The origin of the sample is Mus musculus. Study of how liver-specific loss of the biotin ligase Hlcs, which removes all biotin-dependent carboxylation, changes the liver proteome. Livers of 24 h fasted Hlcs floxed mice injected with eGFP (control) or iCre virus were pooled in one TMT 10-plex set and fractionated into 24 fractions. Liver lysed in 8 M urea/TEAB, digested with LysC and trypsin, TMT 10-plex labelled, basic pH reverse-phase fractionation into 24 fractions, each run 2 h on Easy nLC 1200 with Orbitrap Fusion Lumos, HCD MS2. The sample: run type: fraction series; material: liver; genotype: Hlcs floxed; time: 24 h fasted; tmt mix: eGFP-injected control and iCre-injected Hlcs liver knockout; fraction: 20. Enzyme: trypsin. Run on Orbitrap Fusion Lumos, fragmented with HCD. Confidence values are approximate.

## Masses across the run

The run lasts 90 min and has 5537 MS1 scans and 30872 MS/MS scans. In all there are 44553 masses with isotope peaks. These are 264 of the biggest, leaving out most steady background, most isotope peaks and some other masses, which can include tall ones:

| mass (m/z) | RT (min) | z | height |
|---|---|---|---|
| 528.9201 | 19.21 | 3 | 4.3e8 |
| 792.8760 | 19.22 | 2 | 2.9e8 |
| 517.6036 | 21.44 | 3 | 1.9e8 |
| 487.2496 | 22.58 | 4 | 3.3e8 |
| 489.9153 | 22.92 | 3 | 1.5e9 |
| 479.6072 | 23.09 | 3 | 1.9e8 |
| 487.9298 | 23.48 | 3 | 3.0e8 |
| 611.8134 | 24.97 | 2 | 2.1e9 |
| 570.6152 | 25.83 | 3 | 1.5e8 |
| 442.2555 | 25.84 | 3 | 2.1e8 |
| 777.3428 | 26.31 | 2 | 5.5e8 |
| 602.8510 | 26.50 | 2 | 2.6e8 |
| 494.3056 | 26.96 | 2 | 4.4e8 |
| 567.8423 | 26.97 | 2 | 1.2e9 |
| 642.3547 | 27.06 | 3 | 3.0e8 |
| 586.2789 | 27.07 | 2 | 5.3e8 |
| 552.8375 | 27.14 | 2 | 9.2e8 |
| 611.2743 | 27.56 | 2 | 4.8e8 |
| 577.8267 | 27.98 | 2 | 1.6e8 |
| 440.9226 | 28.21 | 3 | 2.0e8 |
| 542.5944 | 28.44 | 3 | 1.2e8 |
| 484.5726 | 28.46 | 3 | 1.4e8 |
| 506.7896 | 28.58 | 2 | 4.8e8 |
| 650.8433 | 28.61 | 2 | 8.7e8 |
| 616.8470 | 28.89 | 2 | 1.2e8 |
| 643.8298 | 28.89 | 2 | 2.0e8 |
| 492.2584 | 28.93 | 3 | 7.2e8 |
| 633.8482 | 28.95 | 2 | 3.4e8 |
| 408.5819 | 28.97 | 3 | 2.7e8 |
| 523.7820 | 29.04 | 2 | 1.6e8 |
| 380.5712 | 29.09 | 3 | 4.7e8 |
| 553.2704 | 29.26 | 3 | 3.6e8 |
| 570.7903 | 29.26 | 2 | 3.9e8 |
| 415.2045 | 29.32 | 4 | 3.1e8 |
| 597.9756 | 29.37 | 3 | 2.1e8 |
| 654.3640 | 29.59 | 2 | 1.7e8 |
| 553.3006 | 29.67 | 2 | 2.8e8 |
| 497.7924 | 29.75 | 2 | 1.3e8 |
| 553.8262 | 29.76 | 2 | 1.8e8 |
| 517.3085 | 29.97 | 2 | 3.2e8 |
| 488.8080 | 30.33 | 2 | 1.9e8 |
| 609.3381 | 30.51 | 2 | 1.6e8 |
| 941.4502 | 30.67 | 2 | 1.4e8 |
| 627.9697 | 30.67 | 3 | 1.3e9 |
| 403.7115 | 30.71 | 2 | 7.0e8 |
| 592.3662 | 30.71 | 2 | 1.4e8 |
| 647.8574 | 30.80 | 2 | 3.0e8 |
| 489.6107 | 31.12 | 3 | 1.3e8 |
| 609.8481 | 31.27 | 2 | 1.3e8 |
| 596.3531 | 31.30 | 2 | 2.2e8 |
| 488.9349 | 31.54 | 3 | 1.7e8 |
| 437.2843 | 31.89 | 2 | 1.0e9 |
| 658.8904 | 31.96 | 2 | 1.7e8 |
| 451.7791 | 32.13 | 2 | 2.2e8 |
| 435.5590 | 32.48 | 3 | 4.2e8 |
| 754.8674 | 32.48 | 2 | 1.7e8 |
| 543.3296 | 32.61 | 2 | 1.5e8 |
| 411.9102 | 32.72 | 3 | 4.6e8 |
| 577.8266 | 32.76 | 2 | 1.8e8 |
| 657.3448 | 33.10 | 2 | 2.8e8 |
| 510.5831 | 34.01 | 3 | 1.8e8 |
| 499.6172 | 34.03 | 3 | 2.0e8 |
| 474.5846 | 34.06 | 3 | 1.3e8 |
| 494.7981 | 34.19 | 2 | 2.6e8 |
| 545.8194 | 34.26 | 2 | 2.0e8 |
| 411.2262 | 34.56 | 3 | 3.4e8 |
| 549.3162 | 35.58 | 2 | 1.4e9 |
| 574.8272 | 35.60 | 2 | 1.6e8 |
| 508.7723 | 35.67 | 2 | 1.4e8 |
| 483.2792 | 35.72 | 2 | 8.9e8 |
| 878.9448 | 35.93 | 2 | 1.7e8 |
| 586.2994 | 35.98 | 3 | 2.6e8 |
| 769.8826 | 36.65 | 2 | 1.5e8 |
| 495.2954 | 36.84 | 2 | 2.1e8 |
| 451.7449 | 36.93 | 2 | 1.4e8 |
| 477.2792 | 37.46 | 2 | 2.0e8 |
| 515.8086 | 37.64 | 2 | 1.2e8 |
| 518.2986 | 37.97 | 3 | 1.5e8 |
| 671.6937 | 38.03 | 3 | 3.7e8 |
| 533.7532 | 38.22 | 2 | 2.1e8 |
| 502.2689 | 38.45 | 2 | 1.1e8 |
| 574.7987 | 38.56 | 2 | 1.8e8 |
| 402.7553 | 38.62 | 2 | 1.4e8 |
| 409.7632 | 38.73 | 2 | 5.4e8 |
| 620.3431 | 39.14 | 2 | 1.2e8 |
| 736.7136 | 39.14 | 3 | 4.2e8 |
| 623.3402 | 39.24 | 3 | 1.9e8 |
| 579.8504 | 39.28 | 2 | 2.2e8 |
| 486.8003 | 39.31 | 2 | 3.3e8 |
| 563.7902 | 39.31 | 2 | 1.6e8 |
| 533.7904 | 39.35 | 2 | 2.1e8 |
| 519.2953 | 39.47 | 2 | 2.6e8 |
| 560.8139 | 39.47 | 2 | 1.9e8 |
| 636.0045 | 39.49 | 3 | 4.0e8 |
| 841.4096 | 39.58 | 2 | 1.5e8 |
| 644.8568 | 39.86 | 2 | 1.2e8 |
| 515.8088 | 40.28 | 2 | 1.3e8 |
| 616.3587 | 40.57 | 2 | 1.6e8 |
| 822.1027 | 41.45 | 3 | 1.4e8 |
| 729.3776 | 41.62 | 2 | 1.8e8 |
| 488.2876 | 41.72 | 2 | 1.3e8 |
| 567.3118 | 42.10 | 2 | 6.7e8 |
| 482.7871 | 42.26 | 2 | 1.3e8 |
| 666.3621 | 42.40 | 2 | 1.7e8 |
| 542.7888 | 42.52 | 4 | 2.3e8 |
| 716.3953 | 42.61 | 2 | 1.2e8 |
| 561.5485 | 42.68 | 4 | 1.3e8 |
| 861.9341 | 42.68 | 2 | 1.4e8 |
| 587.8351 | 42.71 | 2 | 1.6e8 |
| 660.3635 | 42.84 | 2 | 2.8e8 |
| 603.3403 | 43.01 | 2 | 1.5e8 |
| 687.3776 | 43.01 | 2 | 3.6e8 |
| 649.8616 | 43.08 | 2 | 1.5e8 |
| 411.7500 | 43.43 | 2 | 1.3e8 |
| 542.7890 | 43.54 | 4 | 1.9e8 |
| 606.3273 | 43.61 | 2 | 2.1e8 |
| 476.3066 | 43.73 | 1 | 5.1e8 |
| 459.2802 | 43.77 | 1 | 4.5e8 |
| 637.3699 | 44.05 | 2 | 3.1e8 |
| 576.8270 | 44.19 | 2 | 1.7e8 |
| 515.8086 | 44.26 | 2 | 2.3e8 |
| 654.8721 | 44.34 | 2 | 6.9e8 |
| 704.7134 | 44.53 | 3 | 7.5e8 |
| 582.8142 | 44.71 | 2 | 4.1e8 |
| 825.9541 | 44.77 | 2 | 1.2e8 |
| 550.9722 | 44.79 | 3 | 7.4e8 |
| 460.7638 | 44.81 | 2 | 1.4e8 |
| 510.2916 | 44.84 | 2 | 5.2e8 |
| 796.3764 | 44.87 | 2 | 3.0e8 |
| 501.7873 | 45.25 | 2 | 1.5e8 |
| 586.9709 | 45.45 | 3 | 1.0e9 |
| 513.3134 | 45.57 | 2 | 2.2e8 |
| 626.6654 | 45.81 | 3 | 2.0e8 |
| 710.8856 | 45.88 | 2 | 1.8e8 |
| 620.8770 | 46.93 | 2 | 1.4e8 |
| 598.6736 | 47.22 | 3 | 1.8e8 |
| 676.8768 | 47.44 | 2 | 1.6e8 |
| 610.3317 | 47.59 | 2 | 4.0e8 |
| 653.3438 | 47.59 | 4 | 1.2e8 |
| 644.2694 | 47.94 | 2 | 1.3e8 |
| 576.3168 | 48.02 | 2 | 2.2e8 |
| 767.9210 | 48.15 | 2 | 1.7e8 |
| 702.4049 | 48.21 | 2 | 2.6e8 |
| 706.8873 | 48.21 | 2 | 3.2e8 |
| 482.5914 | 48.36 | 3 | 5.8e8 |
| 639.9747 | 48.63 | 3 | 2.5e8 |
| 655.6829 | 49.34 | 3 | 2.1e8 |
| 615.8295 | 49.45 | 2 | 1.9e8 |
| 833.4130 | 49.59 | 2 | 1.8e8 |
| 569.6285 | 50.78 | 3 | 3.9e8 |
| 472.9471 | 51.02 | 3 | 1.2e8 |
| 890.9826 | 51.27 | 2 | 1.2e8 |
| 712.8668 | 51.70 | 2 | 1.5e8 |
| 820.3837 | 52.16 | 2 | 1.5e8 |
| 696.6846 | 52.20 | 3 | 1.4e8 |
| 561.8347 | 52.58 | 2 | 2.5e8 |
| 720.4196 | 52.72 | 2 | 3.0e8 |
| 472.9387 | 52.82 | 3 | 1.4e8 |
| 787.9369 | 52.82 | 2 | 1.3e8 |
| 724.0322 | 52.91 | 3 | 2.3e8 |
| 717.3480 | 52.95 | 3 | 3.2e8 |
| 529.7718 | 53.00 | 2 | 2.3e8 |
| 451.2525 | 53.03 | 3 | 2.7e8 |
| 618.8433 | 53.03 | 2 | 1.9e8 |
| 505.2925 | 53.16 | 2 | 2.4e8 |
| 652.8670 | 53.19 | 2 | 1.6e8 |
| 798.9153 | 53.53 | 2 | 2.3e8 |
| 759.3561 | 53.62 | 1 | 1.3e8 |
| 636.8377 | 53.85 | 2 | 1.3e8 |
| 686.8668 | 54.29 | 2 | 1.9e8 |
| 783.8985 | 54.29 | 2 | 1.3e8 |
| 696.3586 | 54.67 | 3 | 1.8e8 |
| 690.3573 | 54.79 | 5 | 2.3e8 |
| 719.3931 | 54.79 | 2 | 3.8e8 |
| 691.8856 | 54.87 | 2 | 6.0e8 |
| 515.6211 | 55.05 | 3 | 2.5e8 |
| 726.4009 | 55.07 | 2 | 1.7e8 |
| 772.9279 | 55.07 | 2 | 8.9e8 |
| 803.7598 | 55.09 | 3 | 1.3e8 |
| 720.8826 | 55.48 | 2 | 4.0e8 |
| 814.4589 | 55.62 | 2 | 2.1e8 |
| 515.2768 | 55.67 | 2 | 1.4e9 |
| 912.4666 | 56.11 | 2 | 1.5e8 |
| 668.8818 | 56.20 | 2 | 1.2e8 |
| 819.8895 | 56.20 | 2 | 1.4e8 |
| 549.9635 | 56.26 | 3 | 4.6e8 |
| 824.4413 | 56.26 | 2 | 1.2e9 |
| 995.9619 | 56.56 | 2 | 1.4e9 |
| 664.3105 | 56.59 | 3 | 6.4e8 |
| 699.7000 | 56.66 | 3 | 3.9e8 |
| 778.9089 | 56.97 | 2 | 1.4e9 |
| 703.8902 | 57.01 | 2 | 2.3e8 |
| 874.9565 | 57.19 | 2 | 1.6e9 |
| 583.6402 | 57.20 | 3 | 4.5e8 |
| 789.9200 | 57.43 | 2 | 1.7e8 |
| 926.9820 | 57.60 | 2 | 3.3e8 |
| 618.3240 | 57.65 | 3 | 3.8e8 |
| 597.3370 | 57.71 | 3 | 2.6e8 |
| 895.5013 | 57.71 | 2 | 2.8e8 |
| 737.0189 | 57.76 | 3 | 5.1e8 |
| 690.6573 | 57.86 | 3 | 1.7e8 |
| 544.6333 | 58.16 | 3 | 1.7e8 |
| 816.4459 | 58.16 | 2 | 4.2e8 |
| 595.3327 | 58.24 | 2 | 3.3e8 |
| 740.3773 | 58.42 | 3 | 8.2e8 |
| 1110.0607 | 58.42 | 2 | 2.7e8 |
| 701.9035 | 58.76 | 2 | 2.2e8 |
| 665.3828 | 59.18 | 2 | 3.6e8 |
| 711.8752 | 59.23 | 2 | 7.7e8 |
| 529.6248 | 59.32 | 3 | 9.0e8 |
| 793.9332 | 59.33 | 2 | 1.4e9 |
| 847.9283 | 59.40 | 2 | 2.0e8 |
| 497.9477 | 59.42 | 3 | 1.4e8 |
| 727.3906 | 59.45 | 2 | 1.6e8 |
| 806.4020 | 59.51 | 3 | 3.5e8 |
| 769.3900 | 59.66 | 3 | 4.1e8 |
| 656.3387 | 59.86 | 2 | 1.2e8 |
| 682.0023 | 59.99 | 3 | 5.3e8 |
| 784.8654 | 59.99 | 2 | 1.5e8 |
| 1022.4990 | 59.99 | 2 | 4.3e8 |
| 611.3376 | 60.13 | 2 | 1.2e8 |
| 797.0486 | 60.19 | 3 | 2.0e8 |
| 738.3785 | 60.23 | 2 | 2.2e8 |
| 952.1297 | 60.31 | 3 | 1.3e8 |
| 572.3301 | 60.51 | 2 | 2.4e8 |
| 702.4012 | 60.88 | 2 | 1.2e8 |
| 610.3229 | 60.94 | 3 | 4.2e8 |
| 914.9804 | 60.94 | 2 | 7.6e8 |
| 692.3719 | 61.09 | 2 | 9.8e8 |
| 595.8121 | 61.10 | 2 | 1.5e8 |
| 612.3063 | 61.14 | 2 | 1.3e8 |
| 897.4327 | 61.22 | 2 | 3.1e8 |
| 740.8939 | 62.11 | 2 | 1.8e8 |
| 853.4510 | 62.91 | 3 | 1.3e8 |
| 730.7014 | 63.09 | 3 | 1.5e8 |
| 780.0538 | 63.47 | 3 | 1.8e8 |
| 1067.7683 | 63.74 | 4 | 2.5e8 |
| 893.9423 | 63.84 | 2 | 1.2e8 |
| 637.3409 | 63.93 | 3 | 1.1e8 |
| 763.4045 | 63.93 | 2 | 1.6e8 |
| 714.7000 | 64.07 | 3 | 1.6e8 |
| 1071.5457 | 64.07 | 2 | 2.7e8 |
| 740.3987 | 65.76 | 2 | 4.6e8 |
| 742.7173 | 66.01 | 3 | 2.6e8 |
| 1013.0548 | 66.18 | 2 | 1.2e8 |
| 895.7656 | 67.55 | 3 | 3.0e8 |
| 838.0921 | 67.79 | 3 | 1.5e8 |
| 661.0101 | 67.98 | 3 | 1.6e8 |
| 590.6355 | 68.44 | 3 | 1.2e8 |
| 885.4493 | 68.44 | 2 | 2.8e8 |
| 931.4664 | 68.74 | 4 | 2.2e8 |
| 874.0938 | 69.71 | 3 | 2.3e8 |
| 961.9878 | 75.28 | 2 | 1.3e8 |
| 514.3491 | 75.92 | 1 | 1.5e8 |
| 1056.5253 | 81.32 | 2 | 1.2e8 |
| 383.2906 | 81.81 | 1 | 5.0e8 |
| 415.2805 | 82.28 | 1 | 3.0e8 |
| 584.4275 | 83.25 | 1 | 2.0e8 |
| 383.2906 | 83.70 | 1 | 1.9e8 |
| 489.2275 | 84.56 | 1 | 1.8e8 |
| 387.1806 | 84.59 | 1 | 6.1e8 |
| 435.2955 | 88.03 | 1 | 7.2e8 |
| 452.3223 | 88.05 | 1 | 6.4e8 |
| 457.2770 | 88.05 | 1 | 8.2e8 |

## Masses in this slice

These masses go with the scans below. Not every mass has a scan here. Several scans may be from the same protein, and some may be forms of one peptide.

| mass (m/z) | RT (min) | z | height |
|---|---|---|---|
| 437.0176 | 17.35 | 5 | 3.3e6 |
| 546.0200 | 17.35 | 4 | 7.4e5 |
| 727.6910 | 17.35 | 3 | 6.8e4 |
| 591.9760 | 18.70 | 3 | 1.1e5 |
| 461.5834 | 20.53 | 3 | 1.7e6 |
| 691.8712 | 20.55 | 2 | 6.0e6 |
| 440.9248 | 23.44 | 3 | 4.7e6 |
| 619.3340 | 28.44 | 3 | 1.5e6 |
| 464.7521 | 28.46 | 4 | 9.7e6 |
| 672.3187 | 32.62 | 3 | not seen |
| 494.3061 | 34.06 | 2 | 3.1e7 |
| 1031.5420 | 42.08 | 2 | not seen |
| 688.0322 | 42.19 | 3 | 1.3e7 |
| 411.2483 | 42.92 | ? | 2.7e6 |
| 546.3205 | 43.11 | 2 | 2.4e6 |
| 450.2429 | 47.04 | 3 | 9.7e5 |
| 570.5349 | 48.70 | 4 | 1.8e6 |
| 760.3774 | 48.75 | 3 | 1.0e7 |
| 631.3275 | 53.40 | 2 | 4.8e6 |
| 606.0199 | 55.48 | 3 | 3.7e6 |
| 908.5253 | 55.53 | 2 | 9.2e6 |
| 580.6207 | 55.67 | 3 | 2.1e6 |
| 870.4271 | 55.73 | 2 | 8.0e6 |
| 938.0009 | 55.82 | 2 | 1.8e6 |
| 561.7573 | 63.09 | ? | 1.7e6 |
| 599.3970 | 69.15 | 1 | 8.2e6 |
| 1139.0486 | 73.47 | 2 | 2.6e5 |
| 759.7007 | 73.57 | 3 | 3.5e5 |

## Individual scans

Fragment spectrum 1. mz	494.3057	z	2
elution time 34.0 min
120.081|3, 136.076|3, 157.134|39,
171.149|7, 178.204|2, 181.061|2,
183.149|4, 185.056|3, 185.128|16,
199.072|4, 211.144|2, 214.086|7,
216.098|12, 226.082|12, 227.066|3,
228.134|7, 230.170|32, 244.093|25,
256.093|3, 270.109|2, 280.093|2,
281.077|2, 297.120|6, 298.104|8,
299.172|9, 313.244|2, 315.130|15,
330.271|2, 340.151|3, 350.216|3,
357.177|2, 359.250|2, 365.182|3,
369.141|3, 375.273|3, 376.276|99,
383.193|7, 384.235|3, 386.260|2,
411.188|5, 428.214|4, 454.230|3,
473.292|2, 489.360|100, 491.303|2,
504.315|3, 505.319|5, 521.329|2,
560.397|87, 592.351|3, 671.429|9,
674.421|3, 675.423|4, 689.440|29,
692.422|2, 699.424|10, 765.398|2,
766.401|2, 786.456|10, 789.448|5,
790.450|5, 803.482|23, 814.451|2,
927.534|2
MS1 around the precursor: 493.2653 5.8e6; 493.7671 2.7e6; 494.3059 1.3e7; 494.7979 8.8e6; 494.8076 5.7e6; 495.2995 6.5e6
Peptide: ALNEALK[TMT6plex], almost certain, 98%
Ions assigned: 157.134 -> a2, 185.128 -> b2, 216.098 -> internal NE-CO, 226.082 -> internal NE-H2O, 228.134 -> internal LN, 230.170 -> tag ion, 244.093 -> internal NE, 297.120 -> internal NEA-H2O, 299.172 -> b3, 315.130 -> internal NEA, 357.177 -> internal LNE, 359.250 -> y1-NH3, 376.276 -> y1, 411.188 -> b4-NH3, 428.214 -> b4, 489.360 -> y2, 560.397 -> y3, 671.429 -> y4-H2O, 689.440 -> y4, 786.456 -> y5-NH3, 803.482 -> y5

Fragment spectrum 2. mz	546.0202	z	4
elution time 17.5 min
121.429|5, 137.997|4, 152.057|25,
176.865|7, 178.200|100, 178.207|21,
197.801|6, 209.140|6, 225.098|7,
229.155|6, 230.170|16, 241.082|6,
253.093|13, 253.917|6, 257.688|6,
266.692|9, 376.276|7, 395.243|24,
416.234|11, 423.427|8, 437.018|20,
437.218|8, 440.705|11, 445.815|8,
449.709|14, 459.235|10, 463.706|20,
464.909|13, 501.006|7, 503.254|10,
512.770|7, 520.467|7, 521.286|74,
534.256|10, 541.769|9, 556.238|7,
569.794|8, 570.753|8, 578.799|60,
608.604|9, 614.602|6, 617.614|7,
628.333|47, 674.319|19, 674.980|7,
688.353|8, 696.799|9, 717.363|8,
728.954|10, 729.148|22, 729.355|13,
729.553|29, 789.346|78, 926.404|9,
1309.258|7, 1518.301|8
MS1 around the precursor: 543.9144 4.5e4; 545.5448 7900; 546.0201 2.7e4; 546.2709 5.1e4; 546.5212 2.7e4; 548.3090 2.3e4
Peptide: [TMT6plex]-GEEEDHVDHDQERK[TMT6plex], almost certain, 99%
Ions assigned: 225.098 -> internal DH-CO, 230.170 -> tag ion, 253.093 -> internal DH, 266.692 -> y2(2+), 376.276 -> y1, 395.243 -> y4(2+), 416.234 -> b2, 463.706 -> b6(2+), 464.909 -> y9(3+), 503.254 -> y10(3+), 512.770 -> y6-NH3(2+), 521.286 -> y6(2+), 541.769 -> precursor-NH3(4+), 569.794 -> y7-H2O(2+), 570.753 -> b8(2+), 578.799 -> y7(2+), 628.333 -> y8(2+), 674.319 -> b4, 688.353 -> y9-NH3(2+), 696.799 -> b10(2+), 789.346 -> b5, 926.404 -> b6

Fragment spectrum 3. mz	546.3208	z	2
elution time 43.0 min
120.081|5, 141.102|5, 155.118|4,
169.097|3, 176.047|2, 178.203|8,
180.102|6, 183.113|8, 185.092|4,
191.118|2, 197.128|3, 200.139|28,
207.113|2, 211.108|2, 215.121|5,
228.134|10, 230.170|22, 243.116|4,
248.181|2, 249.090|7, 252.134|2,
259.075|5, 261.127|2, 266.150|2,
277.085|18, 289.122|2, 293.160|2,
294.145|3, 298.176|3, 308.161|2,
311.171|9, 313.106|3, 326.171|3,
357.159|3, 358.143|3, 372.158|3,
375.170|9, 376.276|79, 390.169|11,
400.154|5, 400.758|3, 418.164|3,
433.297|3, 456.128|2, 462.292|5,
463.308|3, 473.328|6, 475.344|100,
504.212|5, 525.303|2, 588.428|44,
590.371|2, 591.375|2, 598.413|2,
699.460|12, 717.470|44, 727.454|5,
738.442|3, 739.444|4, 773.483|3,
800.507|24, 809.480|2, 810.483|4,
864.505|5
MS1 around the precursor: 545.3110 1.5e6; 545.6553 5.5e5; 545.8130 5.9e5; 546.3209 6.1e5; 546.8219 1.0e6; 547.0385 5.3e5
Peptide: NLM[Oxidation]EIVK[TMT6plex], almost certain, 99%
Ions assigned: 200.139 -> a2, 211.108 -> b2-NH3, 228.134 -> b2, 230.170 -> tag ion, 249.090 -> internal M[Oxidation]E-CO, 259.075 -> internal M[Oxidation]E-H2O, 261.127 -> internal LM[Oxidation], 277.085 -> internal M[Oxidation]E, 311.171 -> b3-CH4SO, 357.159 -> b3-H2O, 358.143 -> b3-NH3, 372.158 -> internal LM[Oxidation]E-H2O, 375.170 -> b3, 376.276 -> y1, 390.169 -> internal LM[Oxidation]E, 475.344 -> y2, 504.212 -> b4, 588.428 -> y3, 699.460 -> y4-H2O, 717.470 -> y4, 800.507 -> y5-CH4SO, 864.505 -> y5

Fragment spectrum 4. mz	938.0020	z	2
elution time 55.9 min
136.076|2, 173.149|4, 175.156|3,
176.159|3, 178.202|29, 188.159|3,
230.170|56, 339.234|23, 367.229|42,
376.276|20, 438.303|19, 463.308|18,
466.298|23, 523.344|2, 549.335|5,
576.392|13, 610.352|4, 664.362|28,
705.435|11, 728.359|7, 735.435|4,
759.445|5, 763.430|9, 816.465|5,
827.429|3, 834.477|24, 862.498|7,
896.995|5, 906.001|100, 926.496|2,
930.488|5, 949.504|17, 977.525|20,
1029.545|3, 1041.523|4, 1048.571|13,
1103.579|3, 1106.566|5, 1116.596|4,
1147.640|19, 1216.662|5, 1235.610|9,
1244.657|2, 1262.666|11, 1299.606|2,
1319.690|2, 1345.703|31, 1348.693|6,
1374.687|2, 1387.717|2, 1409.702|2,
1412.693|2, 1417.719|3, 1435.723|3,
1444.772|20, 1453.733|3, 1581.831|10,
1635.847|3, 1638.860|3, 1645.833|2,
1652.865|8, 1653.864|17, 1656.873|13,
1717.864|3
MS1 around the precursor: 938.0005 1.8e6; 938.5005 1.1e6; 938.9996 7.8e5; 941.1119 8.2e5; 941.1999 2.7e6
Peptide: [TMT6plex]-HVM[Oxidation]DVVDEELSK[TMT6plex], almost certain, 99%
Ions assigned: 230.170 -> tag ion, 339.234 -> a1, 367.229 -> b1, 376.276 -> y1, 438.303 -> a2, 463.308 -> y2, 466.298 -> b2, 549.335 -> b3-CH4SO, 576.392 -> y3, 664.362 -> b4-CH4SO, 705.435 -> y4, 728.359 -> b4, 763.430 -> b5-CH4SO, 816.465 -> y5-H2O, 827.429 -> b5, 834.477 -> y5, 862.498 -> b6-CH4SO, 906.001 -> precursor-CH4SO(2+), 926.496 -> b6, 949.504 -> y6, 977.525 -> b7-CH4SO, 1041.523 -> b7, 1048.571 -> y7, 1106.566 -> b8-CH4SO, 1147.640 -> y8, 1235.610 -> b9-CH4SO, 1244.657 -> y9-H2O, 1262.666 -> y9, 1299.606 -> b9, 1345.703 -> y10-CH4SO, 1348.693 -> b10-CH4SO, 1409.702 -> y10, 1412.693 -> b10, 1435.723 -> b11-CH4SO, 1444.772 -> y11-CH4SO

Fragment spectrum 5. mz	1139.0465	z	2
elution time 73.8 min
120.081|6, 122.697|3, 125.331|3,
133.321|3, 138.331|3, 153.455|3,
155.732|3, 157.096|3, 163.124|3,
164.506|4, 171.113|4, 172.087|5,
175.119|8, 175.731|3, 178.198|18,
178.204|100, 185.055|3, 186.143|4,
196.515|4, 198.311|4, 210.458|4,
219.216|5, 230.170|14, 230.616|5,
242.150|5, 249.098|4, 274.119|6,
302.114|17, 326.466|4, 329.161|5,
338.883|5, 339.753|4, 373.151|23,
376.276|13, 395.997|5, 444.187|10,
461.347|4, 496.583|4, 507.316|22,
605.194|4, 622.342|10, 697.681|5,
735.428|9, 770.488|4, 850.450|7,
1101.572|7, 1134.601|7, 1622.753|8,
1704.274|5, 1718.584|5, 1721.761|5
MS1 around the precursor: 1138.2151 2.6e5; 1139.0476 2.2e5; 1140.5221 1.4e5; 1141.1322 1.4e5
Peptide: DWAAVLGEADDGNLDLDMK[TMT6plex], almost certain, 99%
Ions assigned: 230.170 -> tag ion, 242.150 -> internal AAV, 274.119 -> a2, 302.114 -> b2, 329.161 -> internal WAA, 373.151 -> b3, 376.276 -> y1, 444.187 -> b4, 507.316 -> y2, 622.342 -> y3, 735.428 -> y4, 850.450 -> y5, 1134.601 -> y8

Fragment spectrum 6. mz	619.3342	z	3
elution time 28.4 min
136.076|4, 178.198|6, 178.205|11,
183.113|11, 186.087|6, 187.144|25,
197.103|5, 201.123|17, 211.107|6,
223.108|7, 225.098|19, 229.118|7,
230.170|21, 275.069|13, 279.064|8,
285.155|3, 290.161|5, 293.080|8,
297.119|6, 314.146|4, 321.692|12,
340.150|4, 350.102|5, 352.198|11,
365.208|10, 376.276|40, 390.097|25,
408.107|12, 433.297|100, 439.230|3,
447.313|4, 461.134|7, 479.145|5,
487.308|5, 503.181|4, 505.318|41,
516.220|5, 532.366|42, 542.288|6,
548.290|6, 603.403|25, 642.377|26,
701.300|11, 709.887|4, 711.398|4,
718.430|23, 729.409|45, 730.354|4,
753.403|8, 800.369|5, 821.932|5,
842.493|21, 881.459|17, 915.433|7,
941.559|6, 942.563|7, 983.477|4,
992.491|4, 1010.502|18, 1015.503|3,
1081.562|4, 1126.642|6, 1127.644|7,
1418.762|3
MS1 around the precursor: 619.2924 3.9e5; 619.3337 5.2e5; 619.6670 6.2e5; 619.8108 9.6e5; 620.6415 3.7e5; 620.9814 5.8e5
Peptide: TIHSYQGQVISHEK[TMT6plex], almost certain, 99%
Ions assigned: 136.076 -> immonium Y, 187.144 -> a2, 230.170 -> tag ion, 285.155 -> internal GQV, 314.146 -> internal QGQ, 321.692 -> y3(2+), 352.198 -> b3, 365.208 -> y4(2+), 376.276 -> y1, 439.230 -> b4, 487.308 -> y2-H2O, 505.318 -> y2, 516.220 -> internal HSYQ, 642.377 -> y3, 711.398 -> y4-H2O, 729.409 -> y4, 730.354 -> b6, 842.493 -> y5, 915.433 -> b8, 941.559 -> y6, 942.563 -> y6+i, 1126.642 -> y8, 1127.644 -> y8+i

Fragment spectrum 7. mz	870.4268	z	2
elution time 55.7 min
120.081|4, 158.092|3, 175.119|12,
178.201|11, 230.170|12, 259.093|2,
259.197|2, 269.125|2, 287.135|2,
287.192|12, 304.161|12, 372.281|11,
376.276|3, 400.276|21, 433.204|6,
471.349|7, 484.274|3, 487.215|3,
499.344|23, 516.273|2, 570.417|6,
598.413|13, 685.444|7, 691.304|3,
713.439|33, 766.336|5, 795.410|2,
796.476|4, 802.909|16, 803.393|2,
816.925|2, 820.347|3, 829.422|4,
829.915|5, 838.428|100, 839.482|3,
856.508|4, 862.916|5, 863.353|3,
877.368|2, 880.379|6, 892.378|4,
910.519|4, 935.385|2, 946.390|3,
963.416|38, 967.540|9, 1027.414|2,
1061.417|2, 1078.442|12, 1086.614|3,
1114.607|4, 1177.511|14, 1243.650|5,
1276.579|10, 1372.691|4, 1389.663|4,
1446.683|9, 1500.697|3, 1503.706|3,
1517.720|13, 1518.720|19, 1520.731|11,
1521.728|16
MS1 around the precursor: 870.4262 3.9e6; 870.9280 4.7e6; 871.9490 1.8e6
Peptide: [TMT6plex]-GLVVDM[Oxidation]NGFEEER, almost certain, 99%
Ions assigned: 120.081 -> immonium F, 158.092 -> y1-NH3, 175.119 -> y1, 230.170 -> tag ion, 259.197 -> a1, 287.135 -> y2-NH3, 287.192 -> b1, 304.161 -> y2, 372.281 -> a2, 400.276 -> b2, 433.204 -> y3, 471.349 -> a3, 499.344 -> b3, 570.417 -> a4, 598.413 -> b4, 685.444 -> a5, 691.304 -> y5-H2O, 713.439 -> b5, 766.336 -> y6, 796.476 -> b6-CH4SO, 838.428 -> precursor-CH4SO(2+), 863.353 -> y7-NH3, 880.379 -> y7, 910.519 -> b7-CH4SO, 963.416 -> y8-CH4SO, 967.540 -> b8-CH4SO, 1027.414 -> y8, 1078.442 -> y9-CH4SO, 1114.607 -> b9-CH4SO, 1177.511 -> y10-CH4SO, 1243.650 -> b10-CH4SO, 1276.579 -> y11-CH4SO, 1372.691 -> b11-CH4SO, 1389.663 -> y12-CH4SO

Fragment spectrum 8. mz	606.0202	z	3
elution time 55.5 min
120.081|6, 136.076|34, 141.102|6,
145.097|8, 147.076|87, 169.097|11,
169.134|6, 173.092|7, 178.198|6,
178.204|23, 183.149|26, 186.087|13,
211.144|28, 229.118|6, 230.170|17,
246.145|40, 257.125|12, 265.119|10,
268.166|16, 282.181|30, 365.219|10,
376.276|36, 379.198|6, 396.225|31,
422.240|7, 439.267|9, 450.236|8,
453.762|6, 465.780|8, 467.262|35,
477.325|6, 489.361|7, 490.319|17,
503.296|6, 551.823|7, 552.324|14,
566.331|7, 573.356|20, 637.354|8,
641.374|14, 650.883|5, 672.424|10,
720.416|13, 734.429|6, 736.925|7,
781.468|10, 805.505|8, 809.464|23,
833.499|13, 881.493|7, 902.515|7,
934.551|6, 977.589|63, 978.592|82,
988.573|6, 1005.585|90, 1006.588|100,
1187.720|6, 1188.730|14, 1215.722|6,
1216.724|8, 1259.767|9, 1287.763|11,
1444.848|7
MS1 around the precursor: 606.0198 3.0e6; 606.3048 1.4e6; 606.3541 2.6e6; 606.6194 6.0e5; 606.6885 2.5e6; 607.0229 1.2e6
Peptide: ATLAQRPAPVPLANAVVQ, almost certain, 99%
Ions assigned: 145.097 -> a2, 147.076 -> y1, 173.092 -> b2, 229.118 -> y2-NH3, 246.145 -> y2, 257.125 -> internal ANA, 268.166 -> b3-H2O, 282.181 -> internal PLA, 365.219 -> internal PAPV, 396.225 -> internal PLAN, 453.762 -> b9(2+), 467.262 -> b5-H2O, 503.296 -> b10(2+), 551.823 -> b11(2+), 566.331 -> internal PLANAV, 641.374 -> b6, 720.416 -> b7-H2O, 781.468 -> a8, 809.464 -> b8, 977.589 -> a10, 1005.585 -> b10, 1006.588 -> b10+i, 1187.720 -> a12, 1215.722 -> b12, 1216.724 -> b12+i

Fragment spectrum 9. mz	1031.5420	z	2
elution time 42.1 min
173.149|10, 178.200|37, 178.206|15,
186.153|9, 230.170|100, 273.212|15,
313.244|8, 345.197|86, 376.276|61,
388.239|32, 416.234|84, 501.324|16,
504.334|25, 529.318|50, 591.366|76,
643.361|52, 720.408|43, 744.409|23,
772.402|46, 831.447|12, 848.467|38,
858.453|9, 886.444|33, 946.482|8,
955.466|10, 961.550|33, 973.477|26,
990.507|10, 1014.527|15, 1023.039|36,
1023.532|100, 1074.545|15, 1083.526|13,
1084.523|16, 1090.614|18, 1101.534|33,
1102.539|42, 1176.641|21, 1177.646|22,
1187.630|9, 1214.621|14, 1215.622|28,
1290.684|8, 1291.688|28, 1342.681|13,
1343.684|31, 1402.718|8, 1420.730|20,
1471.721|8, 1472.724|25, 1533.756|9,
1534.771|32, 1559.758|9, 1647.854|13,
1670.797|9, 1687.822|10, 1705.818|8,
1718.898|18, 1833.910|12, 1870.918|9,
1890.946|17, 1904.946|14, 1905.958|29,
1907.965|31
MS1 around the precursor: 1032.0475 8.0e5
Peptide: [TMT6plex]-DALNENSQLQESQK[TMT6plex], almost certain, 99%
Ions assigned: 230.170 -> tag ion, 345.197 -> b1, 376.276 -> y1, 388.239 -> a2, 416.234 -> b2, 501.324 -> a3, 504.334 -> y2, 529.318 -> b3, 591.366 -> y3, 643.361 -> b4, 720.408 -> y4, 744.409 -> a5, 772.402 -> b5, 831.447 -> y5-NH3, 848.467 -> y5, 858.453 -> a6, 886.444 -> b6, 955.466 -> b7-H2O, 961.550 -> y6, 973.477 -> b7, 1023.039 -> precursor-NH3(2+), 1083.526 -> b8-H2O, 1084.523 -> b8-H2O+i, 1101.534 -> b8, 1102.539 -> b8+i, 1176.641 -> y8, 1177.646 -> y8+i, 1214.621 -> b9, 1290.684 -> y9, 1342.681 -> b10, 1471.721 -> b11, 1533.756 -> y11

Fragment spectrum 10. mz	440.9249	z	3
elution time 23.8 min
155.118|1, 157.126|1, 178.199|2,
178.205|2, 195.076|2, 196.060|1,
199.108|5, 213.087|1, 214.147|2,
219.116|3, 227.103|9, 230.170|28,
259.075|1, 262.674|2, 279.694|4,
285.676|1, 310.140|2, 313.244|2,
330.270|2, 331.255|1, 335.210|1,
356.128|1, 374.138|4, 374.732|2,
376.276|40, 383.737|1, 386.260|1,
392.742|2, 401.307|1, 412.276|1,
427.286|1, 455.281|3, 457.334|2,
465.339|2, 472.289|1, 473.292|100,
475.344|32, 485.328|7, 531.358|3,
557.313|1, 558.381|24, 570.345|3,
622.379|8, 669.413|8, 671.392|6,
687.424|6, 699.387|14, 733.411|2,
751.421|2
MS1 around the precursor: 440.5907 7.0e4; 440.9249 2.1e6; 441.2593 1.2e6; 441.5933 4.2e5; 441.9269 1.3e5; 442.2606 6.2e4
Peptide: K[TMT6plex]DPEM[Oxidation]VK[TMT6plex], more likely than not, 70%; else [TMT6plex]-KDPEM[Oxidation]VK[TMT6plex], less likely, 5%; else none of these, less likely, 25%
The fragments leave the site open.
Ions assigned (top candidate): 199.108 -> internal PE-CO, 213.087 -> internal DP, 227.103 -> internal PE, 230.170 -> tag ion, 285.676 -> b3(2+), 330.270 -> a1, 356.128 -> internal PEM[Oxidation]-H2O, 374.138 -> internal PEM[Oxidation], 376.276 -> y1, 455.281 -> b2-H2O, 457.334 -> y2-H2O, 473.292 -> b2, 475.344 -> y2, 558.381 -> y3-CH4SO, 570.345 -> b3, 622.379 -> y3, 671.392 -> a4, 687.424 -> y4-CH4SO, 699.387 -> b4, 733.411 -> y4-H2O, 751.421 -> y4

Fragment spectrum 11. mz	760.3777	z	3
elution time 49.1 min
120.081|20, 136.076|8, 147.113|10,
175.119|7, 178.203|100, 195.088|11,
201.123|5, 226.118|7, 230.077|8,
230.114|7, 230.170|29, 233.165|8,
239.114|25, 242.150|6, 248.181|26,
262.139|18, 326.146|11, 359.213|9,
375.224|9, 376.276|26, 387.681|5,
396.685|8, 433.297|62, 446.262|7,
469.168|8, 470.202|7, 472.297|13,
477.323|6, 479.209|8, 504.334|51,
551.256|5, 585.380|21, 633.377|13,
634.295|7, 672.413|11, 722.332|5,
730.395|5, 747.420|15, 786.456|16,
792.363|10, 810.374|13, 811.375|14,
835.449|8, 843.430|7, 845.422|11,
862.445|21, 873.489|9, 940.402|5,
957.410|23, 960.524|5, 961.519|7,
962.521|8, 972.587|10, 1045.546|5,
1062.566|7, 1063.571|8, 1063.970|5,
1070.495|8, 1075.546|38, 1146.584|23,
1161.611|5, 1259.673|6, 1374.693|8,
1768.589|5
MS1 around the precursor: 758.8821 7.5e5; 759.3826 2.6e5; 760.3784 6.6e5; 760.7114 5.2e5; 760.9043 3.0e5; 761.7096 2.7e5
Peptide: THSPQTSAM[Oxidation]LFTVDNEAGK[TMT6plex], almost certain, 99%
Ions assigned: 120.081 -> immonium F, 201.123 -> internal TV, 226.118 -> internal PQ, 230.077 -> internal DN, 230.114 -> internal QT, 230.170 -> tag ion, 239.114 -> b2, 326.146 -> b3, 376.276 -> y1, 396.685 -> b8-H2O(2+), 433.297 -> y2, 470.202 -> b9-H2O(2+), 479.209 -> b9(2+), 504.334 -> y3, 551.256 -> b5, 633.377 -> y4, 634.295 -> b6-H2O, 730.395 -> y5-NH3, 747.420 -> y5, 792.363 -> b8-H2O, 810.374 -> b8, 811.375 -> b8+i, 845.422 -> y6-NH3, 862.445 -> y6, 957.410 -> b9, 961.519 -> y7, 962.521 -> y7+i, 1045.546 -> y8-NH3, 1062.566 -> y8, 1063.571 -> y8+i, 1070.495 -> b10

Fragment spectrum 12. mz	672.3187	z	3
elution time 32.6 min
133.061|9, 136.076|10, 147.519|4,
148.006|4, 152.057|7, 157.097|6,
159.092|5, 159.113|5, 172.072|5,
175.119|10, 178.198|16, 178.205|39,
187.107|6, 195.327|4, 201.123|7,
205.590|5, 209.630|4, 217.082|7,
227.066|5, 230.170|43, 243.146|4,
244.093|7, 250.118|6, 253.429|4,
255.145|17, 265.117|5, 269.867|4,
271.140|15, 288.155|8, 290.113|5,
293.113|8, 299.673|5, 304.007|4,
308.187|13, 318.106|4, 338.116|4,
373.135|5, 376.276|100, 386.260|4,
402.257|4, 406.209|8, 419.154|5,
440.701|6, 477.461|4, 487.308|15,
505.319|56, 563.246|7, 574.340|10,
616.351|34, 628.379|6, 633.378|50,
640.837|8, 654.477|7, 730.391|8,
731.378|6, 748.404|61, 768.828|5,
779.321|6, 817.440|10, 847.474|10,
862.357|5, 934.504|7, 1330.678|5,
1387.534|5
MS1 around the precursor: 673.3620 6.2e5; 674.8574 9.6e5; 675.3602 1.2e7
Peptide: VGNYETDTNSSVDQEK[TMT6plex], almost certain, 99%
Ions assigned: 136.076 -> immonium Y, 157.097 -> b2, 159.113 -> internal SV-CO, 172.072 -> internal GN, 187.107 -> internal SV, 217.082 -> internal TD, 230.170 -> tag ion, 243.146 -> a3, 244.093 -> internal DQ, 265.117 -> internal YE-CO, 271.140 -> b3, 293.113 -> internal YE, 308.187 -> y3-H2O(2+), 373.135 -> internal DQE, 376.276 -> y1, 487.308 -> y2-H2O, 505.319 -> y2, 563.246 -> b5, 616.351 -> y3-NH3, 633.378 -> y3, 730.391 -> y4-H2O, 731.378 -> y4-NH3, 748.404 -> y4, 779.321 -> b7, 847.474 -> y5, 862.357 -> b8-H2O, 934.504 -> y6

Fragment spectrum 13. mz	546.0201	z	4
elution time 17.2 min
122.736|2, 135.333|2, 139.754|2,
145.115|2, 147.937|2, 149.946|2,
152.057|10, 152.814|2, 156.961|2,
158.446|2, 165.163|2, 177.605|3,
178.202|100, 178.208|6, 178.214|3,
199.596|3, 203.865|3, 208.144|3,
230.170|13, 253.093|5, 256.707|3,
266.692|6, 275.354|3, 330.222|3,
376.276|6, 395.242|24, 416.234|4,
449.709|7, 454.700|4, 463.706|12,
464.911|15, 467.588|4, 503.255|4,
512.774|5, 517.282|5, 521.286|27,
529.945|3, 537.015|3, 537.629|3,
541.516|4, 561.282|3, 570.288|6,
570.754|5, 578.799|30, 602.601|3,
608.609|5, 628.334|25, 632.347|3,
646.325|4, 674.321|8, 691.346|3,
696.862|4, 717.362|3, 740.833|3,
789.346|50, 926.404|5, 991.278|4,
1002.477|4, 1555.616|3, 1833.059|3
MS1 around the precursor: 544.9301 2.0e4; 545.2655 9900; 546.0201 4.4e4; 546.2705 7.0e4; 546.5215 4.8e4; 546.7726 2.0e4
Same precursor as scan 2 and at about the same time. The peaks in common include scan 2's y1, y2(2+), y4(2+), y6(2+), y7(2+), y8(2+), y9(3+) and y10(3+).
Peptide: [TMT6plex]-GEEEDHVDHDQERK[TMT6plex], almost certain, 99%
Ions assigned: 230.170 -> tag ion, 253.093 -> internal DH, 266.692 -> y2(2+), 376.276 -> y1, 395.242 -> y4(2+), 416.234 -> b2, 454.700 -> b6-H2O(2+), 463.706 -> b6(2+), 464.911 -> y9(3+), 503.255 -> y10(3+), 512.774 -> y6-NH3(2+), 517.282 -> a3, 521.286 -> y6(2+), 541.516 -> precursor-H2O(4+), 570.288 -> y7-NH3(2+), 570.754 -> b8(2+), 578.799 -> y7(2+), 602.601 -> b13(3+), 628.334 -> y8(2+), 646.325 -> a4, 674.321 -> b4, 696.862 -> y9(2+), 789.346 -> b5, 926.404 -> b6

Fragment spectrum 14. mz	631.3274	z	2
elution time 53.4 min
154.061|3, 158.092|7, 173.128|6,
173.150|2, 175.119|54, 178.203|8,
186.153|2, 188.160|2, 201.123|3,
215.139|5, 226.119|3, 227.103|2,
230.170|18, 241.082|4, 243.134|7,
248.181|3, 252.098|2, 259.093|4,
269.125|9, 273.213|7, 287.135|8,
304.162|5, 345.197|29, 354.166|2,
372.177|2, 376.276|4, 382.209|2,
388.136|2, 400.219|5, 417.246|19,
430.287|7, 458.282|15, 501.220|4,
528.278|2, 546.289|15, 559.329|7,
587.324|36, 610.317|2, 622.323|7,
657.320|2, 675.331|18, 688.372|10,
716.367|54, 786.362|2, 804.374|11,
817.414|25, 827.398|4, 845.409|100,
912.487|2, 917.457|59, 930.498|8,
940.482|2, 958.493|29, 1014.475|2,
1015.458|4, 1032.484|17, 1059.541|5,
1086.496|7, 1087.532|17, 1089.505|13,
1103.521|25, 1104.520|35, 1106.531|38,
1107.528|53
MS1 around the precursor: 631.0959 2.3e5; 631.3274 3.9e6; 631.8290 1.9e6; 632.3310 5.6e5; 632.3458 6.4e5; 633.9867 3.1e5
Peptide: [TMT6plex]-DLEEELER, almost certain, 99%
Ions assigned: 158.092 -> y1-NH3, 175.119 -> y1, 215.139 -> internal LE-CO, 230.170 -> tag ion, 241.082 -> internal EE-H2O, 243.134 -> internal LE, 259.093 -> internal EE, 287.135 -> y2-NH3, 304.162 -> y2, 345.197 -> b1, 354.166 -> internal LEE-H2O, 372.177 -> internal LEE, 388.136 -> internal EEE, 400.219 -> y3-NH3, 417.246 -> y3, 430.287 -> a2, 458.282 -> b2, 501.220 -> internal LEEE, 528.278 -> y4-H2O, 546.289 -> y4, 559.329 -> a3, 587.324 -> b3, 622.323 -> precursor-H2O(2+), 657.320 -> y5-H2O, 675.331 -> y5, 688.372 -> a4, 716.367 -> b4, 786.362 -> y6-H2O, 804.374 -> y6, 817.414 -> a5, 827.398 -> b5-H2O, 845.409 -> b5, 917.457 -> y7, 930.498 -> a6, 940.482 -> b6-H2O, 958.493 -> b6, 1059.541 -> a7, 1087.532 -> b7

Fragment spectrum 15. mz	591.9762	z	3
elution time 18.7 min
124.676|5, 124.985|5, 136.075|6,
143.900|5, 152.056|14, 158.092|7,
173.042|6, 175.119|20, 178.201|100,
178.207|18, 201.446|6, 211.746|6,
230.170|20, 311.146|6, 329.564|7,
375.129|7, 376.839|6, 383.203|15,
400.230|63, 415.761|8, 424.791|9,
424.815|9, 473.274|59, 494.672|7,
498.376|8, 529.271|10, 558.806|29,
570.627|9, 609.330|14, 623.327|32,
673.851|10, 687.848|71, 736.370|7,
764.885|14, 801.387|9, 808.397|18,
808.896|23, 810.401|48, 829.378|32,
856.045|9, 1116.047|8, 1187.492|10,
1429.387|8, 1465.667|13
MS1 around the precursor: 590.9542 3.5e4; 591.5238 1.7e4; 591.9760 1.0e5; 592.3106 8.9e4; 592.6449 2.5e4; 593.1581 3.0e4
Peptide: [TMT6plex]-K[TMT6plex]NEDGNEEPGAR, almost certain, 99%
Ions assigned: 158.092 -> y1-NH3, 175.119 -> y1, 230.170 -> tag ion, 383.203 -> y4-NH3, 400.230 -> y4, 415.761 -> b3(2+), 473.274 -> b4(2+), 529.271 -> y5, 558.806 -> b6(2+), 623.327 -> b7(2+), 687.848 -> b8(2+), 736.370 -> b9(2+), 764.885 -> b10(2+), 829.378 -> y8, 1187.492 -> y11

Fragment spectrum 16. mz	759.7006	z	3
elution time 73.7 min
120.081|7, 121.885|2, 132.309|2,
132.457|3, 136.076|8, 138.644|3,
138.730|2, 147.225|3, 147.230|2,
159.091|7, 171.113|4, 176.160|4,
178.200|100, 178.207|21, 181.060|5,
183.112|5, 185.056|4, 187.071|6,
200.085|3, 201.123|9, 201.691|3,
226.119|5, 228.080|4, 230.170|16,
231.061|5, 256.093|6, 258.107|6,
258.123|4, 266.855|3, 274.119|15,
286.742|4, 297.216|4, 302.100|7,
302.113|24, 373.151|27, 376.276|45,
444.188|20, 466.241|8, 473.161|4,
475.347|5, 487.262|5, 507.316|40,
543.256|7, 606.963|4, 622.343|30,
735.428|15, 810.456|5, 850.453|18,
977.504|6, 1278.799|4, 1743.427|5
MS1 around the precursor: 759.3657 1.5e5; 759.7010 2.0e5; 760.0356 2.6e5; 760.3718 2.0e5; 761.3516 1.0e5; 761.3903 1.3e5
Same neutral mass as scan 5, at another charge and at about the same time. Recurring here: scan 5's b2, b3, b4, y1, y2, y3, y4 and y5.
Peptide: DWAAVLGEADDGNLDLDMK[TMT6plex], almost certain, 99%
Ions assigned: 159.091 -> immonium W, 171.113 -> internal AV, 187.071 -> internal GE, 230.170 -> tag ion, 231.061 -> internal DD, 258.107 -> internal GEA, 258.123 -> internal WA, 274.119 -> a2, 302.100 -> internal ADD, 302.113 -> b2, 373.151 -> b3, 376.276 -> y1, 444.188 -> b4, 507.316 -> y2, 543.256 -> b5, 622.343 -> y3, 735.428 -> y4, 850.453 -> y5

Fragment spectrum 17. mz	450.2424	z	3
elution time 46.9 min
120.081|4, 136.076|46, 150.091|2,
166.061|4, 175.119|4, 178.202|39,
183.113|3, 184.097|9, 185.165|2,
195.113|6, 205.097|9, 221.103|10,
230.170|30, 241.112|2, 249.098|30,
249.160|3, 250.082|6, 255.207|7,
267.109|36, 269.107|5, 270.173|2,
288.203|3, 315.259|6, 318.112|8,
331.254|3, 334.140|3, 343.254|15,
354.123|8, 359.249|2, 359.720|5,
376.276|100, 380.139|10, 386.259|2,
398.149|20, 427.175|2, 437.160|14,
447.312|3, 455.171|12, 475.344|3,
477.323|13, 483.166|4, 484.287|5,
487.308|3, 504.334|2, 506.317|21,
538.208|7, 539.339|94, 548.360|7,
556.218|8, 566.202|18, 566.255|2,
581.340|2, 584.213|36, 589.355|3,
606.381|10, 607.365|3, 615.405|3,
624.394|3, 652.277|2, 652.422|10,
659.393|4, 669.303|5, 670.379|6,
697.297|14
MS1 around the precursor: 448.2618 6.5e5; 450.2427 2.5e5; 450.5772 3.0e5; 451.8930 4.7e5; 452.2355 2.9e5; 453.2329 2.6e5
Peptide: EHMGEILYK[TMT6plex], almost certain, 99%
Ions assigned: 136.076 -> immonium Y, 230.170 -> tag ion, 241.112 -> internal HM-CO, 249.098 -> b2-H2O, 267.109 -> b2, 269.107 -> internal HM, 270.173 -> y2(2+), 318.112 -> internal MGE, 359.249 -> y1-NH3, 376.276 -> y1, 380.139 -> b3-H2O, 398.149 -> b3, 427.175 -> a4, 437.160 -> b4-H2O, 455.171 -> b4, 539.339 -> y2, 556.218 -> a5, 566.202 -> b5-H2O, 584.213 -> b5, 652.422 -> y3, 669.303 -> a6, 697.297 -> b6

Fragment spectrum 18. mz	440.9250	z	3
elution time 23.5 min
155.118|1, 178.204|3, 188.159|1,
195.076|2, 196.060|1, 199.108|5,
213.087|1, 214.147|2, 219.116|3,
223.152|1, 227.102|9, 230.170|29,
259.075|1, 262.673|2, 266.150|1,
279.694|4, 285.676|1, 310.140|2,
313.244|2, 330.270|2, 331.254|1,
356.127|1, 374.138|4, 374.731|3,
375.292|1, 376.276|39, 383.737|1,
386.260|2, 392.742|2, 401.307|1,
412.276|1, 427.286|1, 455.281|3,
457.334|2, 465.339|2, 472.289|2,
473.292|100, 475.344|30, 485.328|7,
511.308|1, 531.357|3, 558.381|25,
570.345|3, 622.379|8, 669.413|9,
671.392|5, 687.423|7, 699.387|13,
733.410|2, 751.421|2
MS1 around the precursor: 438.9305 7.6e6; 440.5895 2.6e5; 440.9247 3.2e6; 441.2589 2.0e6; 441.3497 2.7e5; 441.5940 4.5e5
Peptide: K[TMT6plex]DPEM[Oxidation]VK[TMT6plex], more likely than not, 70%; else [TMT6plex]-KDPEM[Oxidation]VK[TMT6plex], less likely, 5%; else none of these, less likely, 25%
The fragments leave the site open.
Ions assigned (top candidate): 199.108 -> internal PE-CO, 213.087 -> internal DP, 227.102 -> internal PE, 230.170 -> tag ion, 285.676 -> b3(2+), 330.270 -> a1, 356.127 -> internal PEM[Oxidation]-H2O, 374.138 -> internal PEM[Oxidation], 376.276 -> y1, 455.281 -> b2-H2O, 457.334 -> y2-H2O, 473.292 -> b2, 475.344 -> y2, 558.381 -> y3-CH4SO, 570.345 -> b3, 622.379 -> y3, 671.392 -> a4, 687.423 -> y4-CH4SO, 699.387 -> b4, 733.410 -> y4-H2O, 751.421 -> y4

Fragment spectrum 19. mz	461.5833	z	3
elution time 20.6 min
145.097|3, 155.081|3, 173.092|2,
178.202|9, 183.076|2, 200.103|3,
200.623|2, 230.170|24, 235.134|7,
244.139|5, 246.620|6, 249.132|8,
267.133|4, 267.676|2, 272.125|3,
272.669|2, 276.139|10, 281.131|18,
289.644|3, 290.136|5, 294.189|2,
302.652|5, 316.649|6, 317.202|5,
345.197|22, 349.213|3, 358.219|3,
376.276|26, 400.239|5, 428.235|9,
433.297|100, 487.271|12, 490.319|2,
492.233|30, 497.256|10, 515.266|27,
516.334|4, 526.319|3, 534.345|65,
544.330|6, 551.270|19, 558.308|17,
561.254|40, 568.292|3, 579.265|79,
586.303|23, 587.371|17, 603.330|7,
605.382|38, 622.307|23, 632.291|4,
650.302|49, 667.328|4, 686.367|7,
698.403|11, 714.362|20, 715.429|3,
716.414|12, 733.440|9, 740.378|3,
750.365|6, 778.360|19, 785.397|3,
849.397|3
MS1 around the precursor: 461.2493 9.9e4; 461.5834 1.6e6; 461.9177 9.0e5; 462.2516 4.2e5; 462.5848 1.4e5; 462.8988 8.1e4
Peptide: [TMT6plex]-DM[Oxidation]SAQATGK[TMT6plex], almost certain, 99%
Ions assigned: 145.097 -> internal AT-CO, 155.081 -> internal AT-H2O, 173.092 -> internal AT, 200.103 -> internal AQ, 230.170 -> tag ion, 267.676 -> y3(2+), 294.189 -> y4-H2O(2+), 317.202 -> a1, 345.197 -> b1, 358.219 -> y5-H2O(2+), 376.276 -> y1, 428.235 -> b2-CH4SO, 433.297 -> y2, 492.233 -> b2, 515.266 -> b3-CH4SO, 516.334 -> y3-H2O, 534.345 -> y3, 551.270 -> a3, 561.254 -> b3-H2O, 579.265 -> b3, 586.303 -> b4-CH4SO, 587.371 -> y4-H2O, 605.382 -> y4, 622.307 -> a4, 632.291 -> b4-H2O, 650.302 -> b4, 714.362 -> b5-CH4SO, 715.429 -> y5-H2O, 716.414 -> y5-NH3, 733.440 -> y5, 750.365 -> a5, 778.360 -> b5, 785.397 -> b6-CH4SO, 849.397 -> b6

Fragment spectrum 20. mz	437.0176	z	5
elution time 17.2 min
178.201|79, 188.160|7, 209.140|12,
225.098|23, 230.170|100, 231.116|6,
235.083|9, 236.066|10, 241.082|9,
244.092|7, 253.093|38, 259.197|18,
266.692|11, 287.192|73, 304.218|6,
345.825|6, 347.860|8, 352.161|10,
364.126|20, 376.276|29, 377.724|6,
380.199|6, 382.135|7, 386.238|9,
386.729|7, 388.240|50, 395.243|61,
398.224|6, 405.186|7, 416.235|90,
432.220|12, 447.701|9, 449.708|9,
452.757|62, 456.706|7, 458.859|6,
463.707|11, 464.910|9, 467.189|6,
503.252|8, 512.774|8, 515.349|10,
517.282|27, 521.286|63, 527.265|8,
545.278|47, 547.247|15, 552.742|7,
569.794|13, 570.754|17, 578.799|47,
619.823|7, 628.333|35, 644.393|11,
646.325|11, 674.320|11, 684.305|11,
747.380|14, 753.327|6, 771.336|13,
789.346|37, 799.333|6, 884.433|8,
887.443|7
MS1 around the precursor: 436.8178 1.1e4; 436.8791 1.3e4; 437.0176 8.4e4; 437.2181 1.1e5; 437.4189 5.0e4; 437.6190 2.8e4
Same neutral mass as scan 2, at another charge and at about the same time. The peaks in common include that scan's y1, y2(2+), y4(2+), y6(2+), y7(2+), y8(2+), y9(3+) and y10(3+).
Peptide: [TMT6plex]-GEEEDHVDHDQERK[TMT6plex], almost certain, 99%
Ions assigned: 225.098 -> internal DH-CO, 230.170 -> tag ion, 244.092 -> internal DQ, 253.093 -> internal DH, 259.197 -> a1, 266.692 -> y2(2+), 287.192 -> b1, 347.860 -> y6(3+), 352.161 -> internal DHV, 364.126 -> internal EDH-H2O, 376.276 -> y1, 382.135 -> internal EDH, 386.238 -> y4-H2O(2+), 386.729 -> y4-NH3(2+), 388.240 -> a2, 395.243 -> y4(2+), 398.224 -> b2-H2O, 416.235 -> b2, 452.757 -> y5(2+), 463.707 -> b6(2+), 464.910 -> y9(3+), 467.189 -> internal DHVD, 503.252 -> y10(3+), 512.774 -> y6-NH3(2+), 515.349 -> y2-NH3, 517.282 -> a3, 521.286 -> y6(2+), 527.265 -> b3-H2O, 545.278 -> b3, 569.794 -> y7-H2O(2+), 570.754 -> b8(2+), 578.799 -> y7(2+), 619.823 -> y8-NH3(2+), 628.333 -> y8(2+), 644.393 -> y3-NH3, 646.325 -> a4, 674.320 -> b4, 771.336 -> b5-H2O, 789.346 -> b5

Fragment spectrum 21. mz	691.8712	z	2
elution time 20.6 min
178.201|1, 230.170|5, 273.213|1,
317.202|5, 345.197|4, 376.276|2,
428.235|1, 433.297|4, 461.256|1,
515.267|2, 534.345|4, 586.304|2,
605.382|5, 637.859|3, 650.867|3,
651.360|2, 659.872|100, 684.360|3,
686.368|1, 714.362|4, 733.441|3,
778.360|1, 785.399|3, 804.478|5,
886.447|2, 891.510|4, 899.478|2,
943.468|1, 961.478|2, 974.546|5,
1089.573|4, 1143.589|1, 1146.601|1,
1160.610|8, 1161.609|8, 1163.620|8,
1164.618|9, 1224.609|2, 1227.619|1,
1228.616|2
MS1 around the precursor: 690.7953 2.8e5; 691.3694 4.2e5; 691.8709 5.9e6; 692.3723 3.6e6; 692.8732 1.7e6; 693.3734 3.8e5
The same neutral mass as scan 19, in a different charge state and at about the same time. Recurring here: scan 19's b1, b5, y1, y2, y3, y4 and y5.
Peptide: [TMT6plex]-DM[Oxidation]SAQATGK[TMT6plex], almost certain, 99%
Ions assigned: 230.170 -> tag ion, 317.202 -> a1, 345.197 -> b1, 376.276 -> y1, 428.235 -> b2-CH4SO, 433.297 -> y2, 515.267 -> b3-CH4SO, 534.345 -> y3, 586.304 -> b4-CH4SO, 605.382 -> y4, 659.872 -> precursor-CH4SO(2+), 714.362 -> b5-CH4SO, 733.441 -> y5, 778.360 -> b5, 785.399 -> b6-CH4SO, 804.478 -> y6, 886.447 -> b7-CH4SO, 891.510 -> y7, 943.468 -> b8-CH4SO, 974.546 -> y8-CH4SO

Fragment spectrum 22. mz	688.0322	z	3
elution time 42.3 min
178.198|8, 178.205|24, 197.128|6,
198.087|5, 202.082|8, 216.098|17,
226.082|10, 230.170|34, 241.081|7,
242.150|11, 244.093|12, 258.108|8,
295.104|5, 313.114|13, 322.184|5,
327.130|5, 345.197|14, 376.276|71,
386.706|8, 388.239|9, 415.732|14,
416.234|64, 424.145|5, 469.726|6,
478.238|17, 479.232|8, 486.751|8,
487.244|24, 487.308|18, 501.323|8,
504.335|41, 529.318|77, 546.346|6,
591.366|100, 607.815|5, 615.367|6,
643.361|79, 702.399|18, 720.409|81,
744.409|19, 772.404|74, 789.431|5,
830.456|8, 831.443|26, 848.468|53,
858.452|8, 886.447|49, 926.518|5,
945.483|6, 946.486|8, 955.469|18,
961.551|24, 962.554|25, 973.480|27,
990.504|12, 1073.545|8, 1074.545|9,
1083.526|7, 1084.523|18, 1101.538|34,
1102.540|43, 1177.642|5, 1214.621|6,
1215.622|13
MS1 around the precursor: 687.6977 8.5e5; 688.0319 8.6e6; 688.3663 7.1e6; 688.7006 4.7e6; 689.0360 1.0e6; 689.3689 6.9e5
Same neutral mass as scan 9, in a different charge state and at about the same time. The peaks in common include scan 9's b8, b9, y1, y2, y3, y4, y5 and y6.
Peptide: [TMT6plex]-DALNENSQLQESQK[TMT6plex], almost certain, 99%
Ions assigned: 198.087 -> internal SQ-H2O, 202.082 -> internal NS, 216.098 -> internal SQ, 226.082 -> internal NE-H2O, 230.170 -> tag ion, 242.150 -> internal QL, 244.093 -> internal NE, 258.108 -> internal QE, 345.197 -> b1, 376.276 -> y1, 388.239 -> a2, 415.732 -> y5-H2O(2+), 416.234 -> b2, 487.308 -> y2-NH3, 501.323 -> a3, 504.335 -> y2, 529.318 -> b3, 591.366 -> y3, 615.367 -> a4, 643.361 -> b4, 702.399 -> y4-H2O, 720.409 -> y4, 744.409 -> a5, 772.404 -> b5, 830.456 -> y5-H2O, 831.443 -> y5-NH3, 848.468 -> y5, 858.452 -> a6, 886.447 -> b6, 945.483 -> a7, 955.469 -> b7-H2O, 961.551 -> y6, 962.554 -> y6+i, 973.480 -> b7, 1073.545 -> a8, 1074.545 -> a8+i, 1083.526 -> b8-H2O, 1101.538 -> b8, 1102.540 -> b8+i, 1214.621 -> b9

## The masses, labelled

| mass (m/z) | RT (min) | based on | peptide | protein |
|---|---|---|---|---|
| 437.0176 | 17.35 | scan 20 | [TMT6plex]-GEEEDHVDHDQERK[TMT6plex] | Ap3d1 |
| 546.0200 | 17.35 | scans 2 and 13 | [TMT6plex]-GEEEDHVDHDQERK[TMT6plex] | Ap3d1 |
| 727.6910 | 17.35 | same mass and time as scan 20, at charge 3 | [TMT6plex]-GEEEDHVDHDQERK[TMT6plex] | Ap3d1 |
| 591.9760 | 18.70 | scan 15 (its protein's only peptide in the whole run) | [TMT6plex]-K[TMT6plex]NEDGNEEPGAR | Wwc2 (rests on one peptide) |
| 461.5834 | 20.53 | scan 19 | [TMT6plex]-DM[Oxidation]SAQATGK[TMT6plex] | Aars1 |
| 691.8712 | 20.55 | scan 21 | [TMT6plex]-DM[Oxidation]SAQATGK[TMT6plex] | Aars1 |
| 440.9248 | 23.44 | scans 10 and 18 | K[TMT6plex]DPEM[Oxidation]VK[TMT6plex] (uncertain) | Aars1, if the peptide is right |
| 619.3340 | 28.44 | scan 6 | TIHSYQGQVISHEK[TMT6plex] | Mia2 |
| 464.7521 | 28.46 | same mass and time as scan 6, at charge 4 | TIHSYQGQVISHEK[TMT6plex] | Mia2 |
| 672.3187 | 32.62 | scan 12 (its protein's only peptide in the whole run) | VGNYETDTNSSVDQEK[TMT6plex] | Ehbp1 (rests on one peptide) |
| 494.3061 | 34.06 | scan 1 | ALNEALK[TMT6plex] | Aars1 (or a close relative) |
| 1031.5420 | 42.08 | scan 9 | [TMT6plex]-DALNENSQLQESQK[TMT6plex] | Mia2 |
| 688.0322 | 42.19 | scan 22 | [TMT6plex]-DALNENSQLQESQK[TMT6plex] | Mia2 |
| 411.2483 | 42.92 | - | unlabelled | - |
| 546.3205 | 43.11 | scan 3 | NLM[Oxidation]EIVK[TMT6plex] | Ap3d1 |
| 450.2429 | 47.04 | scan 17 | EHMGEILYK[TMT6plex] | Atp6v1a |
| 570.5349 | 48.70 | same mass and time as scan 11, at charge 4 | THSPQTSAM[Oxidation]LFTVDNEAGK[TMT6plex] | Aars1 |
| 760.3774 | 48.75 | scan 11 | THSPQTSAM[Oxidation]LFTVDNEAGK[TMT6plex] | Aars1 |
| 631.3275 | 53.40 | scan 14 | [TMT6plex]-DLEEELER | Mia2 |
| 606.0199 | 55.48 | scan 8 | ATLAQRPAPVPLANAVVQ | Myg1 |
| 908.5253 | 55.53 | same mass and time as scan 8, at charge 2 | ATLAQRPAPVPLANAVVQ | Myg1 |
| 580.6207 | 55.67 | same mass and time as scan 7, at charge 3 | [TMT6plex]-GLVVDM[Oxidation]NGFEEER | Aars1 |
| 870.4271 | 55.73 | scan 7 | [TMT6plex]-GLVVDM[Oxidation]NGFEEER | Aars1 |
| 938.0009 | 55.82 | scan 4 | [TMT6plex]-HVM[Oxidation]DVVDEELSK[TMT6plex] | Lonp1 |
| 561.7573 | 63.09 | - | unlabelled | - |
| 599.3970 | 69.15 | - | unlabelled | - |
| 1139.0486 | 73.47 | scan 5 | DWAAVLGEADDGNLDLDMK[TMT6plex] | Mia2 |
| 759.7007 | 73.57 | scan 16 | DWAAVLGEADDGNLDLDMK[TMT6plex] | Mia2 |

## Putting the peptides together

- Scans 1, 7, 11, 19 and 21: 4 peptides of Alanine--tRNA ligase, cytoplasmic (Aars1, Q8BGQ7). These scans cover residues 433-445, 870-876, 880-898 and 935-943 of its 968 residues. 1 of the peptides could also come from a close relative. Scans 10 and 18 may belong here too.
- Scans 2, 3, 13 and 20: 2 peptides of AP-3 complex subunit delta-1 (Ap3d1, O54774). These scans cover residues 372-378 and 903-916 of its 1199 residues.
- Scans 5, 6, 9, 14, 16 and 22: 4 peptides of Melanoma inhibitory activity protein 2 (Mia2, Q91ZV0). These scans cover residues 807-820, 873-891 and 1032-1053 of its 1396 residues.